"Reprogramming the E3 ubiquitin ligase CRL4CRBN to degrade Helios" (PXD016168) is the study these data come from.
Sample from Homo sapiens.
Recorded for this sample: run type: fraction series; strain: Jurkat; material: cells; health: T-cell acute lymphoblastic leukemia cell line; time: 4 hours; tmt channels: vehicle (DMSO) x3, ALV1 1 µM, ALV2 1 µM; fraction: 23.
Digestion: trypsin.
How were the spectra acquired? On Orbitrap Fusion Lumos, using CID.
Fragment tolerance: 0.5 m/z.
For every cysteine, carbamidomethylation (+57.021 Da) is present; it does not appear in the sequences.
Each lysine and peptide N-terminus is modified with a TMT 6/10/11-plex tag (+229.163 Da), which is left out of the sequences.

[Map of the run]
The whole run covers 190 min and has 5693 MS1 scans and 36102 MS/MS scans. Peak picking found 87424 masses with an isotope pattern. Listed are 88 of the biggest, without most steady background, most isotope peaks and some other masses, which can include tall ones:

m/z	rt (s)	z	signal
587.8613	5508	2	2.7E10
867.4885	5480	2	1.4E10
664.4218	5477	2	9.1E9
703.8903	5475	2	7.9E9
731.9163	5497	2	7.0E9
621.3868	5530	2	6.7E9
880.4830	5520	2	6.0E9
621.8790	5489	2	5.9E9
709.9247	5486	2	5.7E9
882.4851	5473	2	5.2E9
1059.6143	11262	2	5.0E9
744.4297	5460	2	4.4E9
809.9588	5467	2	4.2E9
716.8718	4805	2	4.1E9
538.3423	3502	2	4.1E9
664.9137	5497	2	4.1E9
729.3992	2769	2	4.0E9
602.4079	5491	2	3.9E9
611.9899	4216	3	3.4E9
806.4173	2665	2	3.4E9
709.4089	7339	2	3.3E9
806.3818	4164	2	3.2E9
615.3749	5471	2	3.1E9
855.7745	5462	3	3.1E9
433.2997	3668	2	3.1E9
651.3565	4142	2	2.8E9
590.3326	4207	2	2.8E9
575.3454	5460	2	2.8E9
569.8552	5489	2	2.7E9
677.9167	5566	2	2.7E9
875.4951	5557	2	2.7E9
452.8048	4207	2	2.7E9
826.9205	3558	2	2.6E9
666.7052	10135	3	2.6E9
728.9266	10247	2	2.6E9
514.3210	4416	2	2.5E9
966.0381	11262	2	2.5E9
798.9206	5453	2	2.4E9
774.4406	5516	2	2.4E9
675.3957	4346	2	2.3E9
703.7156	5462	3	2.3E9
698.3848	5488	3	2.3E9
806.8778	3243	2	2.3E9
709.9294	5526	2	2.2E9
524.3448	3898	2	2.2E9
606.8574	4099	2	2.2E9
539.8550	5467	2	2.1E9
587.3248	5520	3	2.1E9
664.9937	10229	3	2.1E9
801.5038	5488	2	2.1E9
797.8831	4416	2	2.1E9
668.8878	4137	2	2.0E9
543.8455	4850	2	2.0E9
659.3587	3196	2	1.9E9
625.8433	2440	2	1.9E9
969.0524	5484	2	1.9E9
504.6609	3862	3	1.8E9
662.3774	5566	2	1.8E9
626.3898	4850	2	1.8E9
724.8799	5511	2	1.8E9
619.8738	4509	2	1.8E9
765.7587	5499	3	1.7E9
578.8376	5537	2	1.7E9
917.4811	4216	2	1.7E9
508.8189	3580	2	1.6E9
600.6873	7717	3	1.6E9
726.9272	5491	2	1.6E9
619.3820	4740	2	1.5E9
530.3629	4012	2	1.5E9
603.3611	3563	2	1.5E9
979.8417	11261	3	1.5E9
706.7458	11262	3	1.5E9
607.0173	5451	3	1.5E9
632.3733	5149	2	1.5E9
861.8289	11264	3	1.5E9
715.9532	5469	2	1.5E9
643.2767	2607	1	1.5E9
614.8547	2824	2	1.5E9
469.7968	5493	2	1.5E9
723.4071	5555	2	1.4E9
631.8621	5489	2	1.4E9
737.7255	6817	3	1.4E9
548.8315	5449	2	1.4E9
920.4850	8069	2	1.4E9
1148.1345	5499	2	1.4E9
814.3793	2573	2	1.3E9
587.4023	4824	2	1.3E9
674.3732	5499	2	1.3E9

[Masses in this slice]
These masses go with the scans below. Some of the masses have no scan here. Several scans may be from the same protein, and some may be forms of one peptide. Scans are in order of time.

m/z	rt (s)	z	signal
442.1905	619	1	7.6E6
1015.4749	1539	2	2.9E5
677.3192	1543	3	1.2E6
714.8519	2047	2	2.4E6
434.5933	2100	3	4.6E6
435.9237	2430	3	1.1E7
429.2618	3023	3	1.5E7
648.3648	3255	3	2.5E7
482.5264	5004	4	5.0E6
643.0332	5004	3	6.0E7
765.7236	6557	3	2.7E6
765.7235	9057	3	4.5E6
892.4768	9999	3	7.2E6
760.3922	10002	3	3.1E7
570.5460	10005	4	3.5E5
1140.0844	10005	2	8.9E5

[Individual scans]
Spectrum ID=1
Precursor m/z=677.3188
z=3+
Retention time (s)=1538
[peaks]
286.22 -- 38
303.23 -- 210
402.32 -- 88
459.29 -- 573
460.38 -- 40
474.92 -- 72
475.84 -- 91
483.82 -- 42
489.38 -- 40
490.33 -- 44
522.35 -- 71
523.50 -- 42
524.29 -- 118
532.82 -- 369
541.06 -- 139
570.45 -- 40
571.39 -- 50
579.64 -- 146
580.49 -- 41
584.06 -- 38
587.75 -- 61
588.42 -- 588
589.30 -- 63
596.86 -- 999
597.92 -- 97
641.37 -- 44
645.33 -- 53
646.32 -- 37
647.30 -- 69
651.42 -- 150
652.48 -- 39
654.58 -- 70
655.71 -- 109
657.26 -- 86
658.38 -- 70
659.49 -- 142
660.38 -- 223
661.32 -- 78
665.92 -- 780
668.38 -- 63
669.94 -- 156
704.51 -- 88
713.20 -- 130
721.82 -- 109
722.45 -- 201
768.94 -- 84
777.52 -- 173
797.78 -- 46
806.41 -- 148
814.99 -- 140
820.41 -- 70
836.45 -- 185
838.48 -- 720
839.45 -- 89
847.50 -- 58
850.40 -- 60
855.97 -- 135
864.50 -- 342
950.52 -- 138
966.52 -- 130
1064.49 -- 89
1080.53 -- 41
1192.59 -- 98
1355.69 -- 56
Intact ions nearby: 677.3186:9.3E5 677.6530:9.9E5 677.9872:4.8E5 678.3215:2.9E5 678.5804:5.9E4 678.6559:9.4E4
Candidate sequences:
#1 YEEANNNQYSEGVQR: 99%
Protein: Inactive histone-lysine N-methyltransferase 2E (KMT2E, Q8IZD2)
Explained peaks: y2 (303.23); y3 (402.32); y4 (459.29); y5 (588.42); y7 (838.48); y8 (966.52); y8(2+) (483.82); y9 (1080.53); y9(2+) (541.06); b2 (522.35); b3 (651.42); b4 (722.45); b5 (836.45); b6 (950.52); b7 (1064.49); b7(2+) (532.82); b8 (1192.59); b8(2+) (596.86); b9 (1355.69); b10(2+) (721.82); b12(2+) (814.99); b13(2+) (864.50); y2-NH3 (286.22); y5-H2O (570.45); y5-NH3 (571.39); y8-H2O(2+) (474.92); b4-H2O (704.51); b11-H2O(2+) (777.52); y4 13C (460.38); y5 13C (589.30); b3 13C (652.48); y7 13C (839.45)

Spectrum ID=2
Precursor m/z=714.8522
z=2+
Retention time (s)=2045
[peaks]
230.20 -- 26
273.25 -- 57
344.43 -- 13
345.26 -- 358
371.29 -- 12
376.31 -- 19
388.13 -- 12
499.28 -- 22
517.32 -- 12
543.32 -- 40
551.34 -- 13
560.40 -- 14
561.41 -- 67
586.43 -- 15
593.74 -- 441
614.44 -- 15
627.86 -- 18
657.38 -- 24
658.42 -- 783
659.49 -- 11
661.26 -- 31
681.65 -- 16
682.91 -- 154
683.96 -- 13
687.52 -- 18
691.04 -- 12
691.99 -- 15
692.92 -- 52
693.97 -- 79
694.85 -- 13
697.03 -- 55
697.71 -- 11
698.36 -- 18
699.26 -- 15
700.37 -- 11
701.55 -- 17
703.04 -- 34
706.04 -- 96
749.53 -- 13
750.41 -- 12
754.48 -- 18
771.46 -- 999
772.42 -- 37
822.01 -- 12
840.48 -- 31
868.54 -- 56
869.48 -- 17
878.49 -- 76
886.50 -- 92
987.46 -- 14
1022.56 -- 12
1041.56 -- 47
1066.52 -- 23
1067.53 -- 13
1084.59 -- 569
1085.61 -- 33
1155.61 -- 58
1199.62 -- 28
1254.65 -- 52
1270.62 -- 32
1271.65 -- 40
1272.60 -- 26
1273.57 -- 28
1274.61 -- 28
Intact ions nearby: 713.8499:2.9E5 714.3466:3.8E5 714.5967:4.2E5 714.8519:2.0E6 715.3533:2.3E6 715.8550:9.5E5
Candidate sequences:
#1 DPTN(deam)GYYNVR: 98%
Protein: Kin of IRRE-like protein 1 (KIRREL1, Q96J84)
Explained peaks: y4 (551.34); y6 (771.46); y7 (886.50); y9 (1084.59); b1 (345.26); b3 (543.32); b4 (658.42); b6 (878.49); b7 (1041.56); b8 (1155.61); b9 (1254.65); y7-H2O (868.54); y9-H2O (1066.52); prec-H2O(2+) (706.04); b4 13C (659.49); y6 13C (772.42); y9 13C (1085.61)

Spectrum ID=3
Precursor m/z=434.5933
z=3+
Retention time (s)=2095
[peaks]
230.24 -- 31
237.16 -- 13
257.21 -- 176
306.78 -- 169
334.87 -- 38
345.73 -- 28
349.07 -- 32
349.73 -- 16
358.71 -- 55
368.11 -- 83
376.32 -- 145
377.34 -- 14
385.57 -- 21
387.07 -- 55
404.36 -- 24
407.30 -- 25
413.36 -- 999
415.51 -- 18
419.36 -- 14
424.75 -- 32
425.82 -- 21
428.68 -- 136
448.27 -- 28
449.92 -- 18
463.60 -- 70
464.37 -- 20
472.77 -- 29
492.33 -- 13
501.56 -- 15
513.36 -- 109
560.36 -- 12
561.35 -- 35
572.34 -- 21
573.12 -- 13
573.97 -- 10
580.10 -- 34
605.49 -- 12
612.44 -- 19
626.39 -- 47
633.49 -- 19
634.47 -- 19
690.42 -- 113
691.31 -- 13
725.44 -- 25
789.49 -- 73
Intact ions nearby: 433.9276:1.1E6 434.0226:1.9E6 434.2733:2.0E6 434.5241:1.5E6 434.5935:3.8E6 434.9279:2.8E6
Candidate sequences:
#1 AM(ox)LEVHK: 99%
Protein: Kinesin-like protein KIF11 (KIF11, P52732)
Explained peaks: y1 (376.32); y2 (513.36); y2(2+) (257.21); y3(2+) (306.78); b2 (448.27); b3 (561.35); b4 (690.42); b4(2+) (345.73); b5 (789.49); prec-H2O(3+) (428.68); y1 13C (377.34); b4 13C (691.31)

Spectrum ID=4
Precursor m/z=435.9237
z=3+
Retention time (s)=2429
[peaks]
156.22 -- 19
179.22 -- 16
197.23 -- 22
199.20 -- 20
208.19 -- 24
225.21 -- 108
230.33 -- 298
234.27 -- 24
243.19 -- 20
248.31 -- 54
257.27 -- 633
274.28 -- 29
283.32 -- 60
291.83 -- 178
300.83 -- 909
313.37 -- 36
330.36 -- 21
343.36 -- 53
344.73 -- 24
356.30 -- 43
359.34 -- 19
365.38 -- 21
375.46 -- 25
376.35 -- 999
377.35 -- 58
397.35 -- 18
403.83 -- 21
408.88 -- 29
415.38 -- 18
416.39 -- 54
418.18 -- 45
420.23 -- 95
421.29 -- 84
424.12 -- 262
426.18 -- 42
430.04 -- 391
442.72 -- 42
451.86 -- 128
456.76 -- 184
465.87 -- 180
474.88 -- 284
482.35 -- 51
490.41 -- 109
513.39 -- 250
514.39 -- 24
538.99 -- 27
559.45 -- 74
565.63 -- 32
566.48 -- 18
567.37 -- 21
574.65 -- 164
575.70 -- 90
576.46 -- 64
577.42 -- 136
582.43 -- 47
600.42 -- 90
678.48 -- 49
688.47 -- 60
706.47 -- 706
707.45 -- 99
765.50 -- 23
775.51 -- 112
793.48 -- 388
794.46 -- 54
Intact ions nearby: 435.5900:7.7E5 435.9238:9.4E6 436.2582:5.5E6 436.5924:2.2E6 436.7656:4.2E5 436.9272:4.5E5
Candidate sequences:
#1 IFSESHK: 99%
Protein: Integrator complex subunit 13 (INTS13, Q9NVM9)
Explained peaks: y1 (376.35); y2 (513.39); y2(2+) (257.27); y3 (600.42); y3(2+) (300.83); y4(2+) (365.38); y5(2+) (408.88); y6(2+) (482.35); b1 (343.36); b2 (490.41); b3 (577.42); b4 (706.47); b5 (793.48); b6(2+) (465.87); y3-H2O (582.43); b3-H2O (559.45); b4-H2O (688.47); b5-H2O (775.51); b6-H2O(2+) (456.76); prec-H2O(3+) (430.04); y1 13C (377.35); y2 13C (514.39); b4 13C (707.45); b5 13C (794.46)

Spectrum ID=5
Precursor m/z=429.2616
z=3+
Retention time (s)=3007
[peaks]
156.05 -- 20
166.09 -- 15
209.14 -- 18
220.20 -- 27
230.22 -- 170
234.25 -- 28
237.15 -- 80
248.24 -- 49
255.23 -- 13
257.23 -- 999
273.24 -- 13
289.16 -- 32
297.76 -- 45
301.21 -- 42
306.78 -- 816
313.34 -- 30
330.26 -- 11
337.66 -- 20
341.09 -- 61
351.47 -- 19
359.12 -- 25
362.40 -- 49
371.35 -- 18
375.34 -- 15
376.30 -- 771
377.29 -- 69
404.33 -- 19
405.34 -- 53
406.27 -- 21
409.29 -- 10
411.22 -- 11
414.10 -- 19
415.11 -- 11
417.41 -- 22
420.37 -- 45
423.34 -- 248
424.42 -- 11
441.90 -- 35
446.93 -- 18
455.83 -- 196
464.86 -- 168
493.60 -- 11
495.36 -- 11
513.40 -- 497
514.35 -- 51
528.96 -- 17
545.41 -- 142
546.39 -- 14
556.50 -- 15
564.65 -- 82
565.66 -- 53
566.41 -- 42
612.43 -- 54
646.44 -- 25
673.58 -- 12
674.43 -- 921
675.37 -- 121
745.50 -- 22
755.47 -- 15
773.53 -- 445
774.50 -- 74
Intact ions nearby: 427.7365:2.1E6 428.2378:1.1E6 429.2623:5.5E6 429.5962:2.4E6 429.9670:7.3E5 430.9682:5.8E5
Compared with scan 3, this peptide measures about 16.00 Da lighter. Recurring here: scan 3's y1, y2, y2(2+) and y3(2+). Shifted by that mass: that scan's b3 to 545.41, b4 to 674.43, b5 to 773.53.
Candidate sequences:
#1 AMLEVHK: 98%
Protein: Kinesin-like protein KIF11 (KIF11, P52732)
Explained peaks: y1 (376.30); y2 (513.40); y2(2+) (257.23); y3 (612.43); y3(2+) (306.78); b1 (301.21); b3 (545.41); b4 (674.43); b5 (773.53); b6(2+) (455.83); prec-H2O(3+) (423.34); y1 13C (377.29); y2 13C (514.35); b3 13C (546.39); b4 13C (675.37); b5 13C (774.50)

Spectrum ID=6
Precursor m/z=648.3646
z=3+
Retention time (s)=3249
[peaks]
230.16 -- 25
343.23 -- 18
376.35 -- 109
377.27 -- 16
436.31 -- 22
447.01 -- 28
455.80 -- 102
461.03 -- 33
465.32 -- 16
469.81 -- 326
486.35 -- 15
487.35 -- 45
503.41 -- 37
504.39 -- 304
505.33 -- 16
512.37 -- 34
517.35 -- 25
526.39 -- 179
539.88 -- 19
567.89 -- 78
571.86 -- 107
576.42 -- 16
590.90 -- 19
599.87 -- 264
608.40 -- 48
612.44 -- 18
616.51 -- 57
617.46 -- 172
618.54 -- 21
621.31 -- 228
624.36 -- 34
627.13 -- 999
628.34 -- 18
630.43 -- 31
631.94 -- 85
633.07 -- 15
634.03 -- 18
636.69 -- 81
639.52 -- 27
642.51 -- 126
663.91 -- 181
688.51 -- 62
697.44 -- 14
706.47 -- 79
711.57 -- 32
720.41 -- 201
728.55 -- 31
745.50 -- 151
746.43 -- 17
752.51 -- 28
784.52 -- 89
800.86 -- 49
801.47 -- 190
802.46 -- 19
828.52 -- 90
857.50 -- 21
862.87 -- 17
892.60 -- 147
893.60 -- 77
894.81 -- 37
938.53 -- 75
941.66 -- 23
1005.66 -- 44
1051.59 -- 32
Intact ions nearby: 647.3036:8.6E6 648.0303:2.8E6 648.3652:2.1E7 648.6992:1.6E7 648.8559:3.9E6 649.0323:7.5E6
Candidate sequences:
#1 LAANSDHLM(ox)QIQK: 99%
Protein: Integrator complex subunit 13 (INTS13, Q9NVM9)
Explained peaks: y1 (376.35); y2 (504.39); y3 (617.46); y4 (745.50); y5 (892.60); y6 (1005.66); y6(2+) (503.41); y7(2+) (571.86); b6 (801.47); b7 (938.53); b7(2+) (469.81); b8 (1051.59); b8(2+) (526.39); b9(2+) (599.87); b11(2+) (720.41); b12(2+) (784.52); y4-NH3 (728.55); b8-H2O(2+) (517.35); b10(2+) or y9-H2O(2+) (663.91); prec-H2O(3+) (642.51); y1 13C (377.27); y2 13C (505.33); y3 13C (618.54); y4 13C (746.43); b6 13C (802.46); y5 13C (893.60)

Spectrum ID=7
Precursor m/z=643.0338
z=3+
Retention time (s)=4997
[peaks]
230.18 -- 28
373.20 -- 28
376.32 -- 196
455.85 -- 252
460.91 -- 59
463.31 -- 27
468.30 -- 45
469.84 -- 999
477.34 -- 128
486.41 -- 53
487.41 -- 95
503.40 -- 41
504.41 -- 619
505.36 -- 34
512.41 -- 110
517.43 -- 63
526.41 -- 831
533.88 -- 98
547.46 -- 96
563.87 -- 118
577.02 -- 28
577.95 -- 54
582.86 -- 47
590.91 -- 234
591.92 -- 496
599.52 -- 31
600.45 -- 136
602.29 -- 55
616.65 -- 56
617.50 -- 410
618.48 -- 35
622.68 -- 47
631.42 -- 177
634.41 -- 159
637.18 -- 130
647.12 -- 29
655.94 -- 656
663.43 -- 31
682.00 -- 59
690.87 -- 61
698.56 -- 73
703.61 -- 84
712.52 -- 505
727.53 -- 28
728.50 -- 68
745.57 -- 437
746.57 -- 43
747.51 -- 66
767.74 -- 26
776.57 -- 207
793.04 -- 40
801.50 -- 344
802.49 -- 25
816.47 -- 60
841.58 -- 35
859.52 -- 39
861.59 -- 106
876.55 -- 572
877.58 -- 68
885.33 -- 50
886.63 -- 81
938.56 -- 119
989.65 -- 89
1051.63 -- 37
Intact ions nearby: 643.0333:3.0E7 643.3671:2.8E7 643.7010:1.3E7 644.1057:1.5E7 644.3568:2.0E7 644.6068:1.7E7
Against scan 6, the neutral mass is about 15.99 Da lighter. Shared peaks include scan 6's b7, b7(2+), b8, b8(2+), y1, y2, y3 and y4. Moved by the same mass, divided by the ion's charge: scan 6's b9(2+) to 591.92, b11(2+) to 712.52, b12(2+) to 776.57, y5 to 876.55, y6 to 989.65.
Candidate sequences:
#1 LAANSDHLMQIQK: 99%
Protein: Integrator complex subunit 13 (INTS13, Q9NVM9)
Explained peaks: y1 (376.32); y2 (504.41); y3 (617.50); y4 (745.57); y5 (876.55); y6 (989.65); y7(2+) (563.87); y12(2+) (793.04); b6 (801.50); b7 (938.56); b7(2+) (469.84); b8 (1051.63); b8(2+) (526.41); b9(2+) (591.92); b10(2+) (655.94); b11(2+) (712.52); b12(2+) (776.57); y2-NH3 (487.41); y3-NH3 (600.45); y4-H2O (727.53); y4-NH3 (728.50); y5-NH3 (859.52); b11-H2O(2+) (703.61); prec-H2O(3+) (637.18); y2 13C (505.36); y3 13C (618.48); y4 13C (746.57); b6 13C (802.49); y5 13C (877.58)

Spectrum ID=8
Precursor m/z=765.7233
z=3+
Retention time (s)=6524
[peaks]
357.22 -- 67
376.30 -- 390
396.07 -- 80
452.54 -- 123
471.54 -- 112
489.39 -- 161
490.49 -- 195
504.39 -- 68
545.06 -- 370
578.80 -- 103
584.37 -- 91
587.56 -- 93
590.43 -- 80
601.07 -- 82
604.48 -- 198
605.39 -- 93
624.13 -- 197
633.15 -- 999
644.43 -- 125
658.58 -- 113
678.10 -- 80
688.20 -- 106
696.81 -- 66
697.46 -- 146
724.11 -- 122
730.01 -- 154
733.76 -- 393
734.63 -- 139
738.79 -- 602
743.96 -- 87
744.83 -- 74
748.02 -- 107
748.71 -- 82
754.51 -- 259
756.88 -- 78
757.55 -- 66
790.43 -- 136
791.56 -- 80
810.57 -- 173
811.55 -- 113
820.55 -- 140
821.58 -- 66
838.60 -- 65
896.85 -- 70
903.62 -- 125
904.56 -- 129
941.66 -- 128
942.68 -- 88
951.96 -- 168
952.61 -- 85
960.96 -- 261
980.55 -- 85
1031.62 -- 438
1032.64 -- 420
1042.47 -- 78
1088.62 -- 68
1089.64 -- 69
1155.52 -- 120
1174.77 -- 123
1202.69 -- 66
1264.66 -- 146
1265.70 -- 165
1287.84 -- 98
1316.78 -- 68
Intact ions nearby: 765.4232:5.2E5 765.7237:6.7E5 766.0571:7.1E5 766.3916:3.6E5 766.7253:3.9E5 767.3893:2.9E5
Candidate sequences:
#1 QPELLMM(ox)LNCSENNK: 95%
Protein: Kinesin-like protein KIF11 (KIF11, P52732)
Explained peaks: y1 (376.30); y2 (490.49); y3 (604.48); y5 (820.55); y6 (980.55); y9(2+) (678.10); b3 (584.37); b4 (697.46); b5 (810.57); b6 (941.66); b6(2+) (471.54); b7 (1088.62); b7(2+) (545.06); b9(2+) (658.58); b10(2+) (738.79); b13(2+) (903.62); y3 13C (605.39); b5 13C (811.55); y5 13C (821.58); b6 13C (942.68)

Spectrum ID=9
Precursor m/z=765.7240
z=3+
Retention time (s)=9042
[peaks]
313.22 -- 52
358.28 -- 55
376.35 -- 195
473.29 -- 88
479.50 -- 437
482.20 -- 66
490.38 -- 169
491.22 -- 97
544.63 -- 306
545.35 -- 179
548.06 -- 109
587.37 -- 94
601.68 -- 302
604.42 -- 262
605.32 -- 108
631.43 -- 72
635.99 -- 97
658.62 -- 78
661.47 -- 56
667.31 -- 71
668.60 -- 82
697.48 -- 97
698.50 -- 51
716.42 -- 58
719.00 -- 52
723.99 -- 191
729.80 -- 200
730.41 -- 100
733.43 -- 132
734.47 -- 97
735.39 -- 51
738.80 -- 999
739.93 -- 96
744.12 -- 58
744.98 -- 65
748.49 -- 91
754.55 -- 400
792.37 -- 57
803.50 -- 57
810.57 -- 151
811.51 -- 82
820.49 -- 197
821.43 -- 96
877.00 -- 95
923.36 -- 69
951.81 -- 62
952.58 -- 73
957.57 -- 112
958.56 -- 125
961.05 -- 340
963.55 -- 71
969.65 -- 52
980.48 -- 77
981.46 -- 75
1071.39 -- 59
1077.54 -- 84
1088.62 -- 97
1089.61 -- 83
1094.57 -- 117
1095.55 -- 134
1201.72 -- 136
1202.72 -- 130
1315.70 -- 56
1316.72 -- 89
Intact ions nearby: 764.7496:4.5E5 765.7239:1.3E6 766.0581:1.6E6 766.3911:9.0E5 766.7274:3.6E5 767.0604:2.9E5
Same precursor as scan 8, but 42 min later. A modification may sit on another residue here, which would move the fragments between the two sites. Recurring here: scan 8's b7(2+), b9(2+), b10(2+), y1, y2, y3, y5 and y6.
Candidate sequences:
#1 QPELLM(ox)MLNCSENNK: 95%
Protein: Kinesin-like protein KIF11 (KIF11, P52732)
Explained peaks: y1 (376.35); y2 (490.38); y3 (604.42); y4 (733.43); y5 (820.49); y6 (980.48); y7 (1094.57); y7(2+) (548.06); y14(2+) (969.65); b4 (697.48); b5 (810.57); b6 (957.57); b6(2+) (479.50); b7 (1088.62); b7(2+) (544.63); b8 (1201.72); b8(2+) (601.68); b9 (1315.70); b9(2+) (658.62); b10(2+) (738.80); y2-NH3 (473.29); y3-NH3 (587.37); y4-NH3 (716.42); y5-NH3 (803.50); y6-NH3 (963.55); y7-NH3 (1077.54); y3 13C (605.32); b4 13C (698.50); b5 13C (811.51); y5 13C (821.43); b7 13C (1089.61); b8 13C (1202.72)

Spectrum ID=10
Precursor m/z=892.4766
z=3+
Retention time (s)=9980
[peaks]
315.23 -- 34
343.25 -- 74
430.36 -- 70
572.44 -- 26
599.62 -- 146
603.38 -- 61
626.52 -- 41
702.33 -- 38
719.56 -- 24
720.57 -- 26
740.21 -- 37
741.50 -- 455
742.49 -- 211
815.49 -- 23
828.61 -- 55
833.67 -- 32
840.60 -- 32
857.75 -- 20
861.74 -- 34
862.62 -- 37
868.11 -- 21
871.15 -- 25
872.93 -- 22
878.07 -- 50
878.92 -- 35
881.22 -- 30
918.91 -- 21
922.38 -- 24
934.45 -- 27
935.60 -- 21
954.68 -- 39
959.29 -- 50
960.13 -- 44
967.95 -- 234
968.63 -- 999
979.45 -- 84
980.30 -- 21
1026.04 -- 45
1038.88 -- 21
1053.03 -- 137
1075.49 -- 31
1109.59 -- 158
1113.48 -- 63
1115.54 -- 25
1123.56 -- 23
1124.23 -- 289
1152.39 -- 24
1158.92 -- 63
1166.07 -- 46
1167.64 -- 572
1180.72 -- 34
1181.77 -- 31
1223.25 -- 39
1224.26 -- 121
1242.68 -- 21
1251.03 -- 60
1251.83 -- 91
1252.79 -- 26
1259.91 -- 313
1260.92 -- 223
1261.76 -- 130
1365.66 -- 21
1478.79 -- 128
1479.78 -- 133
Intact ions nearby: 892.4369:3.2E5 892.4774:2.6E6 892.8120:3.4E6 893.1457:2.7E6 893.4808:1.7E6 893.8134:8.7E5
Candidate sequences:
#1 ISPVDVNSRPSSCLTNFLLNGR: 99%
Protein: Integrator complex subunit 13 (INTS13, Q9NVM9)
Explained peaks: y5 (572.44); y6 (719.56); y7 (833.67); y8 (934.45); y13 (1478.79); y13(2+) (740.21); y15(2+) (861.74); y17(2+) (967.95); y20(2+) (1123.56); b1 (343.25); b2 (430.36); b4 (626.52); b5 (741.50); b6 (840.60); b7 (954.68); b9(2+) (599.62); b16(2+) (979.45); b17(2+) (1053.03); b9-NH3 (1180.72); a1 (315.23); b5 13C (742.49); y8 13C (935.60); b9-NH3 13C (1181.77); y13 13C (1479.78)

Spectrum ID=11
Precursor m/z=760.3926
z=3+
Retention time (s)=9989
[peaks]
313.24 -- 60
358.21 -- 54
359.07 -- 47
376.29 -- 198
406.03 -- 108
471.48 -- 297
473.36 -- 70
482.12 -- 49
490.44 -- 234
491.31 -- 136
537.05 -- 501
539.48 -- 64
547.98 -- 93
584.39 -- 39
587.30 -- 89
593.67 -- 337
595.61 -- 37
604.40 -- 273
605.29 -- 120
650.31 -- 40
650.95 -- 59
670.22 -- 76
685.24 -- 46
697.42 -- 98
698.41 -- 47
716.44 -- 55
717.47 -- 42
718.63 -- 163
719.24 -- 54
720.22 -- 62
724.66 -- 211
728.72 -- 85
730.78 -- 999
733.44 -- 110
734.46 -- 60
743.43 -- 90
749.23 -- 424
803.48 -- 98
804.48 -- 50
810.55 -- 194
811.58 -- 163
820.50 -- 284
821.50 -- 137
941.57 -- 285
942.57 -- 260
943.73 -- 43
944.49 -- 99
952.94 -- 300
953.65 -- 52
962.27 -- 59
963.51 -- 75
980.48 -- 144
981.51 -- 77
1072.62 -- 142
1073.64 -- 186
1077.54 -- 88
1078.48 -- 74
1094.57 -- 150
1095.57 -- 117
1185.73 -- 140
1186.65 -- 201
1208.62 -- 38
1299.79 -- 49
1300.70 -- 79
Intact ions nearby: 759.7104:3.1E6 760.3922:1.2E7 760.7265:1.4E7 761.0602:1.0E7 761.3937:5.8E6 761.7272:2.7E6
Against scan 8, the neutral mass is about 15.99 Da lighter. The peaks in common include scan 8's b5, b6, b6(2+), y1, y2, y3, y5 and y6. Moved by the same mass, divided by the ion's charge: that scan's b7 to 1072.62, b7(2+) to 537.05, b9(2+) to 650.31, b10(2+) to 730.78.
Candidate sequences:
#1 QPELLMMLNCSENNK: 99%
Protein: Kinesin-like protein KIF11 (KIF11, P52732)
Explained peaks: y1 (376.29); y2 (490.44); y3 (604.40); y4 (733.44); y5 (820.50); y6 (980.48); y7 (1094.57); y7(2+) (547.98); b3 (584.39); b4 (697.42); b5 (810.55); b5(2+) (406.03); b6 (941.57); b6(2+) (471.48); b7 (1072.62); b7(2+) (537.05); b8 (1185.73); b8(2+) (593.67); b9 (1299.79); b9(2+) (650.31); b10(2+) (730.78); b14(2+) (952.94); y2-NH3 (473.36); y3-NH3 (587.30); y4-NH3 (716.44); y5-NH3 (803.48); y6-NH3 (963.51); y7-NH3 (1077.54); y3 13C (605.29); b4 13C (698.41); y4 13C (734.46); y5-NH3 13C (804.48); y5 13C (821.50); y6 13C (981.51); y7-NH3 13C (1078.48); y7 13C (1095.57)

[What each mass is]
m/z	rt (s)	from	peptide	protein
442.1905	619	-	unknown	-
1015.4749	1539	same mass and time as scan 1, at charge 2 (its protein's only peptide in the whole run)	YEEANNNQYSEGVQR	KMT2E (rests on one peptide)
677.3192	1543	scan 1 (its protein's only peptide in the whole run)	YEEANNNQYSEGVQR	KMT2E (rests on one peptide)
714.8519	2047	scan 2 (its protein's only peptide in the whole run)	DPTN(deam)GYYNVR	KIRREL1 (rests on one peptide)
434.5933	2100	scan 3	AM(ox)LEVHK	KIF11
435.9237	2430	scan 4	IFSESHK	INTS13
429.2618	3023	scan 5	AMLEVHK	KIF11
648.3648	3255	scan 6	LAANSDHLM(ox)QIQK	INTS13
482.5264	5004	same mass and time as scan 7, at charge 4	LAANSDHLMQIQK	INTS13
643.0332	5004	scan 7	LAANSDHLMQIQK	INTS13
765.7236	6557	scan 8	QPELLMM(ox)LNCSENNK	KIF11
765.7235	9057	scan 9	QPELLM(ox)MLNCSENNK	KIF11
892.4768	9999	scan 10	ISPVDVNSRPSSCLTNFLLNGR	INTS13
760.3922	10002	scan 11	QPELLMMLNCSENNK	KIF11
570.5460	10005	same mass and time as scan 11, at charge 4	QPELLMMLNCSENNK	KIF11
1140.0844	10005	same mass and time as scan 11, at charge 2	QPELLMMLNCSENNK	KIF11

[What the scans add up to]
- Scans 3, 5, 8, 9 and 11: 2 peptides of Kinesin-like protein KIF11 (KIF11, P52732). These scans cover residues 558-564 and 955-969 of its 1056 residues.
- Scans 4, 6, 7 and 10: 3 peptides of Integrator complex subunit 13 (INTS13, Q9NVM9). These scans cover residues 3-9, 189-201 and 337-358 of its 706 residues.